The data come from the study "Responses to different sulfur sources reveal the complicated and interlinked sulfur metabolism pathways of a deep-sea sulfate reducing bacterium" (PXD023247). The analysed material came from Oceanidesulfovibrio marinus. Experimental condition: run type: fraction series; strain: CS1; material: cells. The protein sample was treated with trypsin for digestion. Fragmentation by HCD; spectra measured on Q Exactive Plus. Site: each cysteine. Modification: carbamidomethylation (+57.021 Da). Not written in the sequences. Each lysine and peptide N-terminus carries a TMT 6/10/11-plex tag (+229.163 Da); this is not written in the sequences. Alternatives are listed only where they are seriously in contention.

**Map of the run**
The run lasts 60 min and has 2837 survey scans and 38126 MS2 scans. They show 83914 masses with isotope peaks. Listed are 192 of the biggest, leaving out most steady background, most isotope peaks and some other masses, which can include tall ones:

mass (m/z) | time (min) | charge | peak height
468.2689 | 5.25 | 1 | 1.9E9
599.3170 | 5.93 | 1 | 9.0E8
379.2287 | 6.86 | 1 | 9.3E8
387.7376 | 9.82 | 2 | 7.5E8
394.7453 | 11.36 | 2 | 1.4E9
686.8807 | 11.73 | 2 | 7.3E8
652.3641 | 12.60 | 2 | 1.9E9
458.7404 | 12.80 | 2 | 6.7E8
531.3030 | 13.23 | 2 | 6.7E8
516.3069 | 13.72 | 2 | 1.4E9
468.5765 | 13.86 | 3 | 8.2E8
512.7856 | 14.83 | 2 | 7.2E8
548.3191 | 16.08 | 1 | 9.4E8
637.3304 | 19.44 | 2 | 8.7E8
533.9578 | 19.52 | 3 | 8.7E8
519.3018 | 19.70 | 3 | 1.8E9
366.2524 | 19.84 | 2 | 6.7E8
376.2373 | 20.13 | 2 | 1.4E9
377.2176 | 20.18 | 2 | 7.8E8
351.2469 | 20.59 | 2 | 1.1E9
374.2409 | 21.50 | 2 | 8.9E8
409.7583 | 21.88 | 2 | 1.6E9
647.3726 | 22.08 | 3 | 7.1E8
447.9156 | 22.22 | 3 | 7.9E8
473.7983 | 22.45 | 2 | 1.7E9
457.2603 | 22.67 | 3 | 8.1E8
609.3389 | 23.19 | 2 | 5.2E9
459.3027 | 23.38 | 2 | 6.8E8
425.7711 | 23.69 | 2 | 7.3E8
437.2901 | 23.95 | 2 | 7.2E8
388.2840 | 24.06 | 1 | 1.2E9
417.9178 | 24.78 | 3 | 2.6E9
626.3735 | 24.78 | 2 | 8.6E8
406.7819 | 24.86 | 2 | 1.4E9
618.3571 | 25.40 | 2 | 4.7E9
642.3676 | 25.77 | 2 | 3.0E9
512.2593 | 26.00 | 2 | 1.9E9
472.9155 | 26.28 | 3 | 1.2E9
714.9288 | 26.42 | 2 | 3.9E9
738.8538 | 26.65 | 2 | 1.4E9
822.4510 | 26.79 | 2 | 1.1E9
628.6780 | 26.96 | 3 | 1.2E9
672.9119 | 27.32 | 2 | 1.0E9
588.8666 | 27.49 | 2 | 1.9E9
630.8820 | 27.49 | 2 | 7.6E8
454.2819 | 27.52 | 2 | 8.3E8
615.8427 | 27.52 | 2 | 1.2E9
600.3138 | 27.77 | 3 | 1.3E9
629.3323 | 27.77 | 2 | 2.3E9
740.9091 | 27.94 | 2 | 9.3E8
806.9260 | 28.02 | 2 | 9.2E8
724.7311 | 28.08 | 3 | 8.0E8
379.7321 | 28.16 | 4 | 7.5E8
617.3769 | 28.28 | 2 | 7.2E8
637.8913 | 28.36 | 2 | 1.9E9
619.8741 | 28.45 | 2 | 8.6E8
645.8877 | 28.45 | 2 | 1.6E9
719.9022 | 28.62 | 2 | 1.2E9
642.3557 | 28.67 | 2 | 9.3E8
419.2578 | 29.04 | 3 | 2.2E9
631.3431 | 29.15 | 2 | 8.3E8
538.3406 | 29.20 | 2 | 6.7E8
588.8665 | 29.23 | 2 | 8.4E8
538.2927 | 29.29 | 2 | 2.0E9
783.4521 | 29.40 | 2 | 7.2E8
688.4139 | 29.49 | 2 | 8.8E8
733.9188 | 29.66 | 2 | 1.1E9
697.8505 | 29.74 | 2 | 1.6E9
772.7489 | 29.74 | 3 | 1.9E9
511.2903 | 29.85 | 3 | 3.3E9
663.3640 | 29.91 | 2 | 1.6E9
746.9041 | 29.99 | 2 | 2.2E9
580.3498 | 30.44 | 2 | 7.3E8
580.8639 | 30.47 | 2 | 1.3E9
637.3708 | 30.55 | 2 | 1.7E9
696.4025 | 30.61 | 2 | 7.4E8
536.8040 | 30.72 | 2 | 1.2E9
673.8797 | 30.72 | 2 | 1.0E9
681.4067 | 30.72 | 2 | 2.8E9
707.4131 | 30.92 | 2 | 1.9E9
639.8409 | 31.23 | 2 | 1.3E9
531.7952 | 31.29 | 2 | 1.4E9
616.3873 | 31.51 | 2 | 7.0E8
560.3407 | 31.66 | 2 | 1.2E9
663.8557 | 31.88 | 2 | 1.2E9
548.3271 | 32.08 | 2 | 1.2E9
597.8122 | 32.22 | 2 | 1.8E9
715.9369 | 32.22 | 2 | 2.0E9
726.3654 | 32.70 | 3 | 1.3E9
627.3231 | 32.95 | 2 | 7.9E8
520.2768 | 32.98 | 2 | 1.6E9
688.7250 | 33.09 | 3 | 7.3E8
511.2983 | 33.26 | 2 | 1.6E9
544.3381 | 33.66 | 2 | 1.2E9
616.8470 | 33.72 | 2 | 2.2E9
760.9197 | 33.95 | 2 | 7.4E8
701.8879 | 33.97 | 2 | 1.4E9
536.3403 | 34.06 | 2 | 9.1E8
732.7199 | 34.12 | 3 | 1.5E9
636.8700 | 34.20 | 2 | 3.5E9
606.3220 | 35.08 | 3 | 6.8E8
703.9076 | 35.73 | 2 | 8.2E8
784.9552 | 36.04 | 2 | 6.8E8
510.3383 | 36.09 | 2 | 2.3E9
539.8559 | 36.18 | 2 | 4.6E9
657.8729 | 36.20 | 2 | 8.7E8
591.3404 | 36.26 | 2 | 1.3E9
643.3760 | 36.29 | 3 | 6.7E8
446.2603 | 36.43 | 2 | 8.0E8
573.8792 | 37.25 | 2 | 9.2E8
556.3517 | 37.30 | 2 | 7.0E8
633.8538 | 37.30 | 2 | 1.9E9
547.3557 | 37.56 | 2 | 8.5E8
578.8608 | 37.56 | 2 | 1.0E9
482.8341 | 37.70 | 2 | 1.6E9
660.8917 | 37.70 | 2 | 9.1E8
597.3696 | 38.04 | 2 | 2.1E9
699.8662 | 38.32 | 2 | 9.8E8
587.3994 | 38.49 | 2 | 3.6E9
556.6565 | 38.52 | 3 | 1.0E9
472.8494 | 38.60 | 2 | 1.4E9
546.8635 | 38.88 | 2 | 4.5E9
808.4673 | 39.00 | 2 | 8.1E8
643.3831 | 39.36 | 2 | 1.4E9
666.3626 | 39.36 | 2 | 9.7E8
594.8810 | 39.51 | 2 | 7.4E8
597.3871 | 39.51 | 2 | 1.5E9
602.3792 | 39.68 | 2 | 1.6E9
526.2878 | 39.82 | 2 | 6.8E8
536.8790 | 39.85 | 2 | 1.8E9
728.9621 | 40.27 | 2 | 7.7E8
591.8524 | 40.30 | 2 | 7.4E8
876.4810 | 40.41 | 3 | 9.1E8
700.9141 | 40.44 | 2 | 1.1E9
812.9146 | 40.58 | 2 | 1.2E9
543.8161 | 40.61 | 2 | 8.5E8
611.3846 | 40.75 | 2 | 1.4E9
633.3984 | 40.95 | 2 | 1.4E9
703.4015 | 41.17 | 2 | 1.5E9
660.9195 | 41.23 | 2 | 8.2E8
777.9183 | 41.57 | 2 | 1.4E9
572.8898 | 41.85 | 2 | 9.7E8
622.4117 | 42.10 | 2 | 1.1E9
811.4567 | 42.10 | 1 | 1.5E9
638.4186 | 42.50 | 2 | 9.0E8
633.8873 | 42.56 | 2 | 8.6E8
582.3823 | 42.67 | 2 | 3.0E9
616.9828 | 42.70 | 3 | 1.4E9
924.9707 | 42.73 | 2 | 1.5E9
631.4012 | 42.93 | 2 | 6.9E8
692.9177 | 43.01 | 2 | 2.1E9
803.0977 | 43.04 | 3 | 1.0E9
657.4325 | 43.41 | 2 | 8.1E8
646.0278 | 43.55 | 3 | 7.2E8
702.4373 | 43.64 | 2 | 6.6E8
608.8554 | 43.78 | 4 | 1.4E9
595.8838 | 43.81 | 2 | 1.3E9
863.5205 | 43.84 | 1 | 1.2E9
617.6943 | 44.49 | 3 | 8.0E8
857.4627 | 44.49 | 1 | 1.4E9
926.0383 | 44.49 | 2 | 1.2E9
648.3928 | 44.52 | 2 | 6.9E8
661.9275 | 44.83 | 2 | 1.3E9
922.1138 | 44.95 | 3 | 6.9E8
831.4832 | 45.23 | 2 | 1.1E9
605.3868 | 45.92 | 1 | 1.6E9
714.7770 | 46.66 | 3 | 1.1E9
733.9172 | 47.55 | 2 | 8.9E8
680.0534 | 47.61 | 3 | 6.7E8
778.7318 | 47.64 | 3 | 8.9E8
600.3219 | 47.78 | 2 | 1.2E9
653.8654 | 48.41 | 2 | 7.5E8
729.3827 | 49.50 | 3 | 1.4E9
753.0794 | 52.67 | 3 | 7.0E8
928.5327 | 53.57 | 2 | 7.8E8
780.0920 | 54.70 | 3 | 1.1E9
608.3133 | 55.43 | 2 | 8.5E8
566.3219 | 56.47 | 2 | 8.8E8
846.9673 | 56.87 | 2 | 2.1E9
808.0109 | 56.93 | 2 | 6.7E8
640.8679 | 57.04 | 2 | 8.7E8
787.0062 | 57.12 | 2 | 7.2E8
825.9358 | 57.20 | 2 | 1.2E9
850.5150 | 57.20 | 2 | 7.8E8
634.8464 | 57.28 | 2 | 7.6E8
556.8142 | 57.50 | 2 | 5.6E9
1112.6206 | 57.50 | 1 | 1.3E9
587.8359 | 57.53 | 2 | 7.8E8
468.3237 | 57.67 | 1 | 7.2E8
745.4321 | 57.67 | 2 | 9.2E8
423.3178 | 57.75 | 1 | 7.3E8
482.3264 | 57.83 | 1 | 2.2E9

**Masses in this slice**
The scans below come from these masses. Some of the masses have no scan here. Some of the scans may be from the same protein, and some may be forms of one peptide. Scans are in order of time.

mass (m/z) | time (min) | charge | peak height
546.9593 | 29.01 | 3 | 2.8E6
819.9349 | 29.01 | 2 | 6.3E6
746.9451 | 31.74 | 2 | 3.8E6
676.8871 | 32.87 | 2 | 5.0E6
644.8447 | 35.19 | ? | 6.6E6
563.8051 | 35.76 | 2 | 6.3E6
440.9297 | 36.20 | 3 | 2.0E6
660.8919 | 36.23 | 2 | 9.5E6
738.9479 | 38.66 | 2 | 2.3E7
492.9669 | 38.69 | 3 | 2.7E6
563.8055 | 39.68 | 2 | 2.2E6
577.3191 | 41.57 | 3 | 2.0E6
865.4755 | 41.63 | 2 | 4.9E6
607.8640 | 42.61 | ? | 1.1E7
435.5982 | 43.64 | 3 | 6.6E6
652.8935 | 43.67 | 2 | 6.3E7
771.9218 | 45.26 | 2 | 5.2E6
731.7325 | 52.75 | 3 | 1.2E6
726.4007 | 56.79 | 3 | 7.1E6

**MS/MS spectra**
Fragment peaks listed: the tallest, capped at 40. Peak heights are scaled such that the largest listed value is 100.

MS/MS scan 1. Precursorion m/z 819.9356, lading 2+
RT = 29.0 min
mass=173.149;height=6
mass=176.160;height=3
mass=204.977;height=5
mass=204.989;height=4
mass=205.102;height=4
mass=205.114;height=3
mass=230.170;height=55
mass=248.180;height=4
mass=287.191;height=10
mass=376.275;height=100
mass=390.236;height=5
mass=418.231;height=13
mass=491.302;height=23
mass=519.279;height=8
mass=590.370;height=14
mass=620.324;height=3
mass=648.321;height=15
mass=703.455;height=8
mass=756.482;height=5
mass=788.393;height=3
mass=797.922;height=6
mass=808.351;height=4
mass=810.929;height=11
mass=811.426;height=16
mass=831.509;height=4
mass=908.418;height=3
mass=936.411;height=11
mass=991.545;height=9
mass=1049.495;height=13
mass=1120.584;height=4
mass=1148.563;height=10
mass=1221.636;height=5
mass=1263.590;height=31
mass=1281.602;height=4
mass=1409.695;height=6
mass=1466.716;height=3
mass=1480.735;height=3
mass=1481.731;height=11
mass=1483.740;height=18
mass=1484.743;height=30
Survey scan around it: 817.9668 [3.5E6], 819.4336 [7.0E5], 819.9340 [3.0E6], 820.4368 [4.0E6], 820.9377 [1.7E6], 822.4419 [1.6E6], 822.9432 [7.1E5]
Putative IDs:
  GMTECQLVDK: 99%
From: Tetratricopeptide repeat-containing protein (E8L03_15715, A0ABX6NJ99)
Peak identities: 230.170: whole tag | 287.191: b1 | 376.275: y1 | 390.236: a2 | 418.231: b2 | 491.302: y2 | 519.279: b3 | 590.370: y3 | 620.324: a4 | 648.321: b4 | 703.455: y4 | 808.351: b5 | 810.929: parent-18^2 | 811.426: parent-17^2 | 831.509: y5 | 908.418: a6 | 936.411: b6 | 991.545: y6 | 1049.495: b7 | 1120.584: y7 | 1148.563: b8 | 1221.636: y8 | 1263.590: b9

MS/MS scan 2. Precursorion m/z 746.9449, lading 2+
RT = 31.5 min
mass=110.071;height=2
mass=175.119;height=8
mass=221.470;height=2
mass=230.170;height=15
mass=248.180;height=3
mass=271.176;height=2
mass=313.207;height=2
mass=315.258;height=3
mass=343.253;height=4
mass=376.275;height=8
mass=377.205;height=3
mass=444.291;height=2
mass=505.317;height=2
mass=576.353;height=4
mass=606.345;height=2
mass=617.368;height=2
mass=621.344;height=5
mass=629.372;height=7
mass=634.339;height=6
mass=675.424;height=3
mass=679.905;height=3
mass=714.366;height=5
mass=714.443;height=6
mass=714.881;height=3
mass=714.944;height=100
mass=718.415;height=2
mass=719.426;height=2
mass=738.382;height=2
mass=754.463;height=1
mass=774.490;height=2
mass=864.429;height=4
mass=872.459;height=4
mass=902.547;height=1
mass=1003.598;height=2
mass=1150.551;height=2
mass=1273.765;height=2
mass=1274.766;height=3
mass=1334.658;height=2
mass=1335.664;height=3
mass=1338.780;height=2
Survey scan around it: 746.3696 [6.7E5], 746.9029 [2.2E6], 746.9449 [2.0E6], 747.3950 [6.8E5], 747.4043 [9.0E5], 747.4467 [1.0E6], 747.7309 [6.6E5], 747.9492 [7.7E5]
Putative IDs:
  M(+15.99)LTQVVAEK: 90%
From: Tetratricopeptide repeat-containing protein (E8L03_15715, A0ABX6NJ99)
Peak identities: 230.170: whole tag | 376.275: y1 | 377.205: b1 | 505.317: y2 | 576.353: y3 | 675.424: y4 | 714.944: parent-64^2 | 754.463: b5-64 | 774.490: y5 | 902.547: y6 | 1003.598: y7
Probably co-isolated: LYDQDANGVLR [z=2] - 175.119: y1 | 444.291: y4 | 621.344: b3 | 629.372: y6 | 864.429: b5 | 872.459: y8 | 1150.551: y10

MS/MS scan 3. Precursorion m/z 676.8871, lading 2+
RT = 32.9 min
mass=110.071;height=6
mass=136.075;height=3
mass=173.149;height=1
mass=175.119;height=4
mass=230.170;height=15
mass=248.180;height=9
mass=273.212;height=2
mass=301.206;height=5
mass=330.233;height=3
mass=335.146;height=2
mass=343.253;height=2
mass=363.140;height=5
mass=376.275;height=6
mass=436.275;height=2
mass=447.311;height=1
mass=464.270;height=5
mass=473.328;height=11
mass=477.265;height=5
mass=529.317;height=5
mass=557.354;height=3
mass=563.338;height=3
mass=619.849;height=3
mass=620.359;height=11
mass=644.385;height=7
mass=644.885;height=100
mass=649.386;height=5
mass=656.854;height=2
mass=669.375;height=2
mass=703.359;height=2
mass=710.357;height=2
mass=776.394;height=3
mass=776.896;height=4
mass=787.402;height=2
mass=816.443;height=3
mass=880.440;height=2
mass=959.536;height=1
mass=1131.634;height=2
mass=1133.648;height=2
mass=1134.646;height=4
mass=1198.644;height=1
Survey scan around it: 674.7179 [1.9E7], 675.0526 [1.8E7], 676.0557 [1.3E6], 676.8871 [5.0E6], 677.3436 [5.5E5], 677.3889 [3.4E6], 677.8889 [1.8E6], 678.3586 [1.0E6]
Putative IDs: unknown

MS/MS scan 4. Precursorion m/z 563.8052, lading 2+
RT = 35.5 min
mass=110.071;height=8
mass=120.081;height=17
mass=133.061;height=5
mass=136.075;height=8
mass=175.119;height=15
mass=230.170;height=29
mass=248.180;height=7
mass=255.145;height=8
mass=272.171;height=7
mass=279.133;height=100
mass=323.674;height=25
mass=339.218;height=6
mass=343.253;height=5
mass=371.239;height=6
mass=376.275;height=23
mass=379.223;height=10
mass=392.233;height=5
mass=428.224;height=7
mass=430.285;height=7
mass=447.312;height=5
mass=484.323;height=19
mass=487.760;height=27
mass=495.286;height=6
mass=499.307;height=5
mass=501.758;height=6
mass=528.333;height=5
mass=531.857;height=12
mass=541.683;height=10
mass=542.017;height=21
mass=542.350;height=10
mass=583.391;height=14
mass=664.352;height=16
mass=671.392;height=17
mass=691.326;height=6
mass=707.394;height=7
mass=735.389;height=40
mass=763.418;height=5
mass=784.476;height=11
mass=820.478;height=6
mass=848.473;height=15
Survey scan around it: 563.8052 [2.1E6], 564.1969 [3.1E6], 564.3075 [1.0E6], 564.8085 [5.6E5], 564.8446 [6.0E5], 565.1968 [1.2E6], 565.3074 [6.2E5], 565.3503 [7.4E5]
Putative IDs:
  TVSM(+15.99)ALPY: 98%
From: Tetratricopeptide repeat-containing protein (E8L03_15715, A0ABX6NJ99)
Peak identities: 136.075: imm(Y) | 230.170: whole tag | 279.133: y2 | 430.285: b2 | 499.307: b3-18 | 664.352: b4 | 671.392: b5-64 | 707.394: a5 | 735.389: b5 | 784.476: b6-64 | 820.478: a6 | 848.473: b6

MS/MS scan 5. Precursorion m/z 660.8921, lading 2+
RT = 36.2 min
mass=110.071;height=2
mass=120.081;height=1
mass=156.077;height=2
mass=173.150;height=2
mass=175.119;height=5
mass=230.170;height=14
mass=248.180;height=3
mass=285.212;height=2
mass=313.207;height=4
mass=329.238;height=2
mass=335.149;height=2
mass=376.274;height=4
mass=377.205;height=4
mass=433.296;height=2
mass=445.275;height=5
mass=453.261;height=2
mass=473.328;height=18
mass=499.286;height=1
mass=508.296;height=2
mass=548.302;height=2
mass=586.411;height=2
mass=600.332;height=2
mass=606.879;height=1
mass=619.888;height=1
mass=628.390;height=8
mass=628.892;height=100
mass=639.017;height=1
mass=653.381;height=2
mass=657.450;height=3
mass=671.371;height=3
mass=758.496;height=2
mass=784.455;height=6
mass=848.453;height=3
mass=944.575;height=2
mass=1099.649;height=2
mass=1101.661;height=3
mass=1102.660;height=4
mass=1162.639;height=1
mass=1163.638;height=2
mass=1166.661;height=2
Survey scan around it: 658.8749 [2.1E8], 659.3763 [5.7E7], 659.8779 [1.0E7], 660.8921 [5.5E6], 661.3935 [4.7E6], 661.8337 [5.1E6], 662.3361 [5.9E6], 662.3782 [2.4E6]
Putative IDs:
  M(+15.99)WTALPK: 99%
From: Tetratricopeptide repeat-containing protein (E8L03_15715, A0ABX6NJ99)
Peak identities: 230.170: whole tag | 376.274: y1 | 377.205: b1 | 473.328: y2 | 499.286: b2-64 | 586.411: y3 | 600.332: b3-64 | 628.892: parent-64^2 | 657.450: y4 | 671.371: b4-64 | 758.496: y5 | 784.455: b5-64 | 848.453: b5 | 944.575: y6

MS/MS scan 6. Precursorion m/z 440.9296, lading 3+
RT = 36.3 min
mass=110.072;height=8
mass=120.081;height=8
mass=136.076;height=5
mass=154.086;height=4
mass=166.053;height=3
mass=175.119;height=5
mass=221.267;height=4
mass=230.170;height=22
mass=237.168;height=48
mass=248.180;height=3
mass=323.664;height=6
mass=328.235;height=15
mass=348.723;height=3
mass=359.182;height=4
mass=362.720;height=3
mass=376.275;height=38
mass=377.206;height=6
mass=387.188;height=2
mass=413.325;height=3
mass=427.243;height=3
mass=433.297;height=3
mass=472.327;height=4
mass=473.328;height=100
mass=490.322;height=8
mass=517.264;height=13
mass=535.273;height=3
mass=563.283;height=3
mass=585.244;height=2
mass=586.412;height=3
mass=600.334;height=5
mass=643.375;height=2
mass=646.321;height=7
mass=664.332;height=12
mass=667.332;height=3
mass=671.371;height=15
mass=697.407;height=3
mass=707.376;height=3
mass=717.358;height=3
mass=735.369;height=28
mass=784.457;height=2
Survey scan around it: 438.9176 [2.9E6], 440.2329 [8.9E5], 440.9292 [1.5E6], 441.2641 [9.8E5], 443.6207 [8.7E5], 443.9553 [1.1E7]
The same neutral mass as scan 5, at another charge and at about the same time. Recurring here: that scan's b1, y1, y2 and y3.
Putative IDs:
  M(+15.99)WTALPK: 99%
From: Tetratricopeptide repeat-containing protein (E8L03_15715, A0ABX6NJ99)
Peak identities: 230.170: whole tag | 237.168: y2^2 | 376.275: y1 | 377.206: b1 | 473.328: y2 | 563.283: b2 | 586.412: y3 | 600.334: b3-64 | 646.321: b3-18 | 664.332: b3 | 671.371: b4-64 | 707.376: a4 | 717.358: b4-18 | 735.369: b4 | 784.457: b5-64

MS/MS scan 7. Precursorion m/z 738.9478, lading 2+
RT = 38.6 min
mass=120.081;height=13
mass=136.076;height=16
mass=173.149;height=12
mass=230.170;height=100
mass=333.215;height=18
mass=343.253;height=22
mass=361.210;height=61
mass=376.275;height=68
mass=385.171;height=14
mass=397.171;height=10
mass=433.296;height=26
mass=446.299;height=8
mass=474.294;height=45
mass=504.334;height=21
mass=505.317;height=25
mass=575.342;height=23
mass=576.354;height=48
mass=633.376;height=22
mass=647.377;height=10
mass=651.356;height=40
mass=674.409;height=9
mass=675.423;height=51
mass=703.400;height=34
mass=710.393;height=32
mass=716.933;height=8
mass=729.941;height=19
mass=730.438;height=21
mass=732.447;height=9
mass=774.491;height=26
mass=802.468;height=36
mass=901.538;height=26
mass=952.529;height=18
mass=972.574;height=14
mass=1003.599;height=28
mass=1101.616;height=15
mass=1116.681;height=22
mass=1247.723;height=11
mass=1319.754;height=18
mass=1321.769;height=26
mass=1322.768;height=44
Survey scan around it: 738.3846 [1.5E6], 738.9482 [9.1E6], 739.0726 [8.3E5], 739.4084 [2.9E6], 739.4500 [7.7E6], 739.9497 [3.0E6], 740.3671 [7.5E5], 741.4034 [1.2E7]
Relative to scan 2, this peptide measures about 15.99 Da lighter. The peaks in common include scan 2's y1, y2, y3, y4, y5 and y7. Moved by the same mass: scan 2's b1 to 361.210.
Putative IDs:
  MLTQVVAEK: 99%
From: Tetratricopeptide repeat-containing protein (E8L03_15715, A0ABX6NJ99)
Peak identities: 230.170: whole tag | 333.215: a1 | 361.210: b1 | 376.275: y1 | 446.299: a2 | 474.294: b2 | 505.317: y2 | 575.342: b3 | 576.354: y3 | 675.423: y4 | 703.400: b4 | 729.941: parent-18^2 | 730.438: parent-17^2 | 774.491: y5 | 802.468: b5 | 901.538: b6 | 972.574: b7 | 1003.599: y7 | 1101.616: b8 | 1116.681: y8
Probably co-isolated: LPPAEGGTPTGEFVEAGK [z=3] - 433.296: y2 | 504.334: y3 | 633.376: y4 | 732.447: y5 | 952.529: b8

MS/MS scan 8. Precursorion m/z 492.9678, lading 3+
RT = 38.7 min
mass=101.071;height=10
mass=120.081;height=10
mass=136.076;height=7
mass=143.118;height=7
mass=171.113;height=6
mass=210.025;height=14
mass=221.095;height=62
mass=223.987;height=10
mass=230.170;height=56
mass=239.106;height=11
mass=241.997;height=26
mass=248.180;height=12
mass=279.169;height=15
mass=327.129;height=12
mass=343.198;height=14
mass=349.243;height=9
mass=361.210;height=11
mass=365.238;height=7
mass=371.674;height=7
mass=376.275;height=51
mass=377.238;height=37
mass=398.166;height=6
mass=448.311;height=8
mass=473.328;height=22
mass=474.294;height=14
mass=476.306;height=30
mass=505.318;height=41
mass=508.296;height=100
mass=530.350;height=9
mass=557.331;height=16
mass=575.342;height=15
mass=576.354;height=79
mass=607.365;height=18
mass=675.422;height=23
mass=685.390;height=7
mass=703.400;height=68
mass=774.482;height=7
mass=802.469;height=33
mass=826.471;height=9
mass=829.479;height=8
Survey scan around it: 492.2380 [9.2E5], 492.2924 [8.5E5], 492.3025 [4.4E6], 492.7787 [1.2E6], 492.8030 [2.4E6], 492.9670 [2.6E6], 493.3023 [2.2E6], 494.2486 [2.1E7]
The same neutral mass as scan 7, in a different charge state and at about the same time. Recurring here: scan 7's b2, b3, b4, b5, y1, y2, y3 and y4.
Putative IDs:
  MLTQVVAEK: 99%
From: Tetratricopeptide repeat-containing protein (E8L03_15715, A0ABX6NJ99)
Peak identities: 101.071: imm(Q) | 143.118: VA-28 internal | 171.113: VA internal | 230.170: whole tag | 343.198: LTQ internal | 361.210: b1 | 376.275: y1 | 474.294: b2 | 505.318: y2 | 557.331: b3-18 | 575.342: b3 | 576.354: y3 | 675.422: y4 | 685.390: b4-18 | 703.400: b4 | 802.469: b5

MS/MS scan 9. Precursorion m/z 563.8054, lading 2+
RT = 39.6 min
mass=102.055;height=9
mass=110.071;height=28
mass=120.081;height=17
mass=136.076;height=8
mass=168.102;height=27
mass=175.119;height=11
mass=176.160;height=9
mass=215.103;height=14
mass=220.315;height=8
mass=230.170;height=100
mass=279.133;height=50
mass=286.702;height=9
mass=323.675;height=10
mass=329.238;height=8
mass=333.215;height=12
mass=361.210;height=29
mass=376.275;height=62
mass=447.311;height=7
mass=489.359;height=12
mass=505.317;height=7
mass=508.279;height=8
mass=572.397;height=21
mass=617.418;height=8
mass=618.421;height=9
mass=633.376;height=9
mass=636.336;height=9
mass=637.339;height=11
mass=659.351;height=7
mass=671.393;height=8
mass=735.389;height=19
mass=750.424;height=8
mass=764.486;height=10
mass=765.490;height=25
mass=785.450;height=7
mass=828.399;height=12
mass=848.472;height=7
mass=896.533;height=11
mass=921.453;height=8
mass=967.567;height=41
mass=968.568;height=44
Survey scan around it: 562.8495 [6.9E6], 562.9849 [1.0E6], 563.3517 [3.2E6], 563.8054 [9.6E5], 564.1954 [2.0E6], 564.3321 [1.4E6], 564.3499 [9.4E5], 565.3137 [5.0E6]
Putative IDs: no peptide assigned

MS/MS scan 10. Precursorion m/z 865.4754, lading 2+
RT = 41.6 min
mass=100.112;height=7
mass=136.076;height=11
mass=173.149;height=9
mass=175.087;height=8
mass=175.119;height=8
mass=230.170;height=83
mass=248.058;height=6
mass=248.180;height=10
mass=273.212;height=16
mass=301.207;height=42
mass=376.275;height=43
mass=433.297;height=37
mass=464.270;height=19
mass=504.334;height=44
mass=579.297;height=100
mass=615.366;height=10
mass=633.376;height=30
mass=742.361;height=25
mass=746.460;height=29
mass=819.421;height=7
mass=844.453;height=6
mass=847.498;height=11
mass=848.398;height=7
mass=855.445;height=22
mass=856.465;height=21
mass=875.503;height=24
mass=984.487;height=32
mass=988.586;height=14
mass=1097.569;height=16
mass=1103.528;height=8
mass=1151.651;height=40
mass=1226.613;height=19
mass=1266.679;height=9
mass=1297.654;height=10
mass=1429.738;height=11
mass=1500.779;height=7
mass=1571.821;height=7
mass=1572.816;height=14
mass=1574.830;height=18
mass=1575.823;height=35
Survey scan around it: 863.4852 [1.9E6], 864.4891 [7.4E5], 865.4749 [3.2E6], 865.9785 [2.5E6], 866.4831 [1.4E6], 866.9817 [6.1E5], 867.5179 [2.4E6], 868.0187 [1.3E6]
Putative IDs:
  AYDYLEIEAGK: 99%
From: Tetratricopeptide repeat-containing protein (E8L03_15715, A0ABX6NJ99)
Peak identities: 136.076: imm(Y) | 230.170: whole tag | 273.212: a1 | 301.207: b1 | 376.275: y1 | 433.297: y2 | 464.270: b2 | 504.334: y3 | 579.297: b3 | 615.366: y4-18 | 633.376: y4 | 742.361: b4 | 746.460: y5 | 855.445: b5 | 856.465: parent-18^2 | 875.503: y6 | 984.487: b6 | 988.586: y7 | 1097.569: b7 | 1151.651: y8 | 1226.613: b8 | 1266.679: y9 | 1297.654: b9 | 1429.738: y10

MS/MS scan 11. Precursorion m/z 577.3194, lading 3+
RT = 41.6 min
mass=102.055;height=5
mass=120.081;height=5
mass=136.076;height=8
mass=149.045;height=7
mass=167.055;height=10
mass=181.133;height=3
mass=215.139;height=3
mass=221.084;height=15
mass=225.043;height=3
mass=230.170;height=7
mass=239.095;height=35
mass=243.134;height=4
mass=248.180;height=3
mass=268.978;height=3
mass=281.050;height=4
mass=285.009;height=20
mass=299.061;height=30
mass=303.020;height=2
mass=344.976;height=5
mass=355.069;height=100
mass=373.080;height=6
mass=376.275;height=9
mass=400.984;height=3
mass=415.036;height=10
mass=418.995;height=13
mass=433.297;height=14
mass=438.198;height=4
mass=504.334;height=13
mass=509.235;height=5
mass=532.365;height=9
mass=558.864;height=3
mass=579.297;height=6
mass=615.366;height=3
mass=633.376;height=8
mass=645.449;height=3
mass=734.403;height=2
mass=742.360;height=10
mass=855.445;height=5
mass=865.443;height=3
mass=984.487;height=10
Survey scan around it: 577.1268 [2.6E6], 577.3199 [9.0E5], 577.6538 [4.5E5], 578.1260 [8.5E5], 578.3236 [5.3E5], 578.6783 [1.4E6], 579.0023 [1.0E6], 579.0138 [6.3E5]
The same neutral mass as scan 10, at another charge and at about the same time. Shared peaks include scan 10's b3, b4, b5, b6, y1, y2, y3 and y4.
Putative IDs:
  AYDYLEIEAGK: 99%
From: Tetratricopeptide repeat-containing protein (E8L03_15715, A0ABX6NJ99)
Peak identities: 102.055: imm(E) | 136.076: imm(Y) | 230.170: whole tag | 376.275: y1 | 433.297: y2 | 504.334: y3 | 579.297: b3 | 615.366: y4-18 | 633.376: y4 | 742.360: b4 | 855.445: b5 | 984.487: b6

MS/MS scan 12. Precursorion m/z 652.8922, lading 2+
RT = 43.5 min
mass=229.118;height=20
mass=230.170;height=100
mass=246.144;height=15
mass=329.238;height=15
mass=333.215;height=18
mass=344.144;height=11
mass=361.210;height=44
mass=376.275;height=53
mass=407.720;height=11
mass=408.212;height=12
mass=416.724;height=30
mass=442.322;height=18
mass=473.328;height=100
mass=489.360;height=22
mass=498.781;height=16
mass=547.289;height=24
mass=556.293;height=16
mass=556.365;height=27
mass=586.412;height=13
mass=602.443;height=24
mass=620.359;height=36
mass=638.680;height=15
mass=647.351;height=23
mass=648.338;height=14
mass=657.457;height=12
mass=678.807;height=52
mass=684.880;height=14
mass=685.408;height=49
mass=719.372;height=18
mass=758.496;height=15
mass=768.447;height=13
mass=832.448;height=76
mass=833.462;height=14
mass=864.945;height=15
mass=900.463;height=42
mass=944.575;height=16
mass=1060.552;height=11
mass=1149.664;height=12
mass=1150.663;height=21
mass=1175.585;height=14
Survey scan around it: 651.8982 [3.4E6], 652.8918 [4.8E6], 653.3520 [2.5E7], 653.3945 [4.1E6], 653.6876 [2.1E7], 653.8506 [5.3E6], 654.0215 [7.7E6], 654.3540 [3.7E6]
Against scan 6, this peptide measures about 16.00 Da lighter. The peaks in common include scan 6's y1, y2 and y3. Moved by the same mass: that scan's b1 to 361.210, b2 to 547.289, b3 to 648.338, b4 to 719.372.
Putative IDs:
  MWTALPK: 99%
From: Tetratricopeptide repeat-containing protein (E8L03_15715, A0ABX6NJ99)
Peak identities: 230.170: whole tag | 333.215: a1 | 361.210: b1 | 376.275: y1 | 473.328: y2 | 547.289: b2 | 586.412: y3 | 648.338: b3 | 719.372: b4 | 758.496: y5 | 944.575: y6

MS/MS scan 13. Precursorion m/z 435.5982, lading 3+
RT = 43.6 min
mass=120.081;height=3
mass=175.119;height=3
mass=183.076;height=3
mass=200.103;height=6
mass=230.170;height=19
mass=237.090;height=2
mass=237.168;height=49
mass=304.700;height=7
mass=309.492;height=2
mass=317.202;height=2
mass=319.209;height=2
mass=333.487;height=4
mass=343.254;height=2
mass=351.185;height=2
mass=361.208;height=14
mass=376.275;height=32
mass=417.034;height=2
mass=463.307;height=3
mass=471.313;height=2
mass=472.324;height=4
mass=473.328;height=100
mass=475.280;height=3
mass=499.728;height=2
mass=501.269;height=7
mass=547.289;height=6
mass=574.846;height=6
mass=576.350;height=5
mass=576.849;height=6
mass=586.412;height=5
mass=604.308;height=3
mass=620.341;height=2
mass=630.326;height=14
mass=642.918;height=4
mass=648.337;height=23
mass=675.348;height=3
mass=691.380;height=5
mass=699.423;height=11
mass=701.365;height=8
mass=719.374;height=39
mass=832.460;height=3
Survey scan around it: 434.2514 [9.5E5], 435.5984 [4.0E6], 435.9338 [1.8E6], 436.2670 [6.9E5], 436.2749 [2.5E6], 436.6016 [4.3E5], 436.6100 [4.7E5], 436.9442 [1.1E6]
The same neutral mass as scan 12, in a different charge state and at about the same time. Shared peaks include scan 12's b1, b2, b3, b4, y1, y2 and y3.
Putative IDs:
  MWTALPK: 99%
From: Tetratricopeptide repeat-containing protein (E8L03_15715, A0ABX6NJ99)
Peak identities: 230.170: whole tag | 237.168: y2^2 | 361.208: b1 | 376.275: y1 | 473.328: y2 | 547.289: b2 | 586.412: y3 | 620.341: a3 | 630.326: b3-18 | 648.337: b3 | 691.380: a4 | 701.365: b4-18 | 719.374: b4 | 832.460: b5

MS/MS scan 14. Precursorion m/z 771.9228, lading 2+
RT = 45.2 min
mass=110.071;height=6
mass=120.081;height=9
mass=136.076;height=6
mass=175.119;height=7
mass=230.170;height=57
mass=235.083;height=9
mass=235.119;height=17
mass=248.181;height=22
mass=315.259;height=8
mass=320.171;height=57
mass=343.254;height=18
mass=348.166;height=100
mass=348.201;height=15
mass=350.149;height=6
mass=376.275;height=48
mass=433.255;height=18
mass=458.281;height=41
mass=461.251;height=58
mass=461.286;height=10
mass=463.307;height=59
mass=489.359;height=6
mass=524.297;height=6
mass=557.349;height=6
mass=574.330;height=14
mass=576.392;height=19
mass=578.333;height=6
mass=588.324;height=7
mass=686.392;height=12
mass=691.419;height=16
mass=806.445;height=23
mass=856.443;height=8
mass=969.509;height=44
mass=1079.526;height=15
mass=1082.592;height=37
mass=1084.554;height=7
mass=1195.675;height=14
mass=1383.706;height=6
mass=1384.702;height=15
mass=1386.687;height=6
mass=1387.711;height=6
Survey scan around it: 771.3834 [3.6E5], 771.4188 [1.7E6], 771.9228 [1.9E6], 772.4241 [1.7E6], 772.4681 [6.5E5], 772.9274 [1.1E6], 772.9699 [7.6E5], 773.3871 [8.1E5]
Putative IDs:
  LDVEFMDSK as its M+1 isotope: 99%
From: histidine kinase (E8L03_00295, A0ABX6NA29)
Peak identities: 120.081: imm(F) | 230.170: whole tag | 315.259: a1 | 343.254: b1 | 376.275: y1 | 458.281: b2 | 463.307: y2 | 557.349: b3 | 578.333: y3 | 686.392: b4 | 856.443: y5 | 1079.526: b7 | 1084.554: y7

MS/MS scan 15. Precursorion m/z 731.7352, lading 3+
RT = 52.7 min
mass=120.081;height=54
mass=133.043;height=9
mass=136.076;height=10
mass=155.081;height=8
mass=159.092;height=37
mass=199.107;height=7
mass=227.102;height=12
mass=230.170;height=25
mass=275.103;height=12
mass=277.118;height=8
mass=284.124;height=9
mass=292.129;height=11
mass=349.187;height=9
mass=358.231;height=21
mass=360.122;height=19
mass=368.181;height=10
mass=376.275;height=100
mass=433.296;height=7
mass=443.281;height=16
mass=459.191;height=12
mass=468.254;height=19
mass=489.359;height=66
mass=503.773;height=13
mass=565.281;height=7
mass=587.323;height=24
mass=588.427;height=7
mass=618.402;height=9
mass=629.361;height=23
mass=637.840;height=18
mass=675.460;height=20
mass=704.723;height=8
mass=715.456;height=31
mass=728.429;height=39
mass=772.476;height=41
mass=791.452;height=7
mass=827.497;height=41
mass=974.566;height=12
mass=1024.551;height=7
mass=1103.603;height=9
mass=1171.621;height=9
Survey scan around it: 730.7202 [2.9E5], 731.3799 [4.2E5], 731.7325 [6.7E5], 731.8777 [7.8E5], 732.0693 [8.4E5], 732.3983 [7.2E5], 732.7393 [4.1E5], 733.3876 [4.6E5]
Putative IDs:
  NVWVVFENGM(+15.99)GPELK: 99%
From: Tetratricopeptide repeat-containing protein (E8L03_15715, A0ABX6NJ99)
Peak identities: 120.081: imm(F) | 155.081: GP internal | 159.092: imm(W) | 199.107: PE-28 internal | 227.102: PE internal | 230.170: whole tag | 277.118: FE internal | 284.124: GPE internal | 358.231: y4^2 | 376.275: y1 | 443.281: b2 | 489.359: y2 | 618.402: y3 | 629.361: b3 | 715.456: y4 | 728.429: b4 | 772.476: y5 | 827.497: b5 | 974.566: b6 | 1103.603: b7

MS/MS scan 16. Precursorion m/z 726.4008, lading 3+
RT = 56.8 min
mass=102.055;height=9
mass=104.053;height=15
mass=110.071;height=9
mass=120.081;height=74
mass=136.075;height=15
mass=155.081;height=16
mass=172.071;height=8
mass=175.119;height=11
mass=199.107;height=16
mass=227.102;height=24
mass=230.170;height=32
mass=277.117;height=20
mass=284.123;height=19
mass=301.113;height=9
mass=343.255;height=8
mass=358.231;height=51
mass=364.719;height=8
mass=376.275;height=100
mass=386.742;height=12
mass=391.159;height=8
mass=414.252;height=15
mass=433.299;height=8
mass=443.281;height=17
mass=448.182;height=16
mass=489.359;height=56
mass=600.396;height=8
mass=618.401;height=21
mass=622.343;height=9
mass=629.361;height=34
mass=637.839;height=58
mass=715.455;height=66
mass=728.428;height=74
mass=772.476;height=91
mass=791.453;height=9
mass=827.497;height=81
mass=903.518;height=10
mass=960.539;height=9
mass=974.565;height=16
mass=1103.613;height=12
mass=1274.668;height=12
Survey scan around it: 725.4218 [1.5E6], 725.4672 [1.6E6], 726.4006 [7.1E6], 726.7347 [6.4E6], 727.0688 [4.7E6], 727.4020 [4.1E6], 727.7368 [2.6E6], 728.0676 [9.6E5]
Against scan 15, the neutral mass is about 16.00 Da lighter. The peaks in common include that scan's b6, b7, y1, y2, y3, y4, y4^2 and y5.
Putative IDs:
  NVWVVFENGMGPELK: 99%
From: Tetratricopeptide repeat-containing protein (E8L03_15715, A0ABX6NJ99)
Peak identities: 102.055: imm(E) | 104.053: imm(M) | 120.081: imm(F) | 155.081: GP internal | 172.071: NG internal | 199.107: PE-28 internal | 227.102: PE internal | 230.170: whole tag | 277.117: FE internal | 284.123: GPE internal | 301.113: ENG internal | 358.231: y4^2 | 376.275: y1 | 386.742: y5^2 | 391.159: FEN internal | 443.281: b2 | 448.182: FENG internal | 489.359: y2 | 600.396: y3-18 | 618.401: y3 | 629.361: b3 | 715.455: y4 | 728.428: b4 | 772.476: y5 | 827.497: b5 | 903.518: y6 | 960.539: y7 | 974.565: b6 | 1103.613: b7 | 1274.668: b9

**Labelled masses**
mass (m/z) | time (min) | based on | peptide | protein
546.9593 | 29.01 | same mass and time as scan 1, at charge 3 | GMTECQLVDK | Tetratricopeptide repeat-containing protein (A0ABX6NJ99)
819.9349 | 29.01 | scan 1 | GMTECQLVDK | Tetratricopeptide repeat-containing protein (A0ABX6NJ99)
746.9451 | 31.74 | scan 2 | M(+15.99)LTQVVAEK | Tetratricopeptide repeat-containing protein (A0ABX6NJ99)
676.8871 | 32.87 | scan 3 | unknown | -
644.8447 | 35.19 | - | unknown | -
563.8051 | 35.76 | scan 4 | TVSM(+15.99)ALPY | Tetratricopeptide repeat-containing protein (A0ABX6NJ99)
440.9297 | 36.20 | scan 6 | M(+15.99)WTALPK | Tetratricopeptide repeat-containing protein (A0ABX6NJ99)
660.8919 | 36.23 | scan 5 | M(+15.99)WTALPK | Tetratricopeptide repeat-containing protein (A0ABX6NJ99)
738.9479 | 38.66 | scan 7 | MLTQVVAEK | Tetratricopeptide repeat-containing protein (A0ABX6NJ99)
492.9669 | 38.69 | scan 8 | MLTQVVAEK | Tetratricopeptide repeat-containing protein (A0ABX6NJ99)
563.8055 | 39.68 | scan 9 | unknown | -
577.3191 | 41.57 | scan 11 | AYDYLEIEAGK | Tetratricopeptide repeat-containing protein (A0ABX6NJ99)
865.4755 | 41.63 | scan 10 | AYDYLEIEAGK | Tetratricopeptide repeat-containing protein (A0ABX6NJ99)
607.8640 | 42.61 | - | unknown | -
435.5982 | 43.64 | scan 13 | MWTALPK | Tetratricopeptide repeat-containing protein (A0ABX6NJ99)
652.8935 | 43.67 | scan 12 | MWTALPK | Tetratricopeptide repeat-containing protein (A0ABX6NJ99)
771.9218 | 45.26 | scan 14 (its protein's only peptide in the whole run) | LDVEFMDSK as its M+1 isotope | histidine kinase (A0ABX6NA29) (rests on one peptide)
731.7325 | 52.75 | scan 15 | NVWVVFENGM(+15.99)GPELK | Tetratricopeptide repeat-containing protein (A0ABX6NJ99)
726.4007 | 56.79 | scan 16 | NVWVVFENGMGPELK | Tetratricopeptide repeat-containing protein (A0ABX6NJ99)

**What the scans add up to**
- Scans 1, 2, 4, 5, 6, 7, 8, 10, 11, 12, 13, 15 and 16: 6 peptides of Tetratricopeptide repeat-containing protein (E8L03_15715, A0ABX6NJ99). These scans cover residues 272-281, 301-315, 334-341, 348-358, 396-404 and 428-434 of its 490 residues.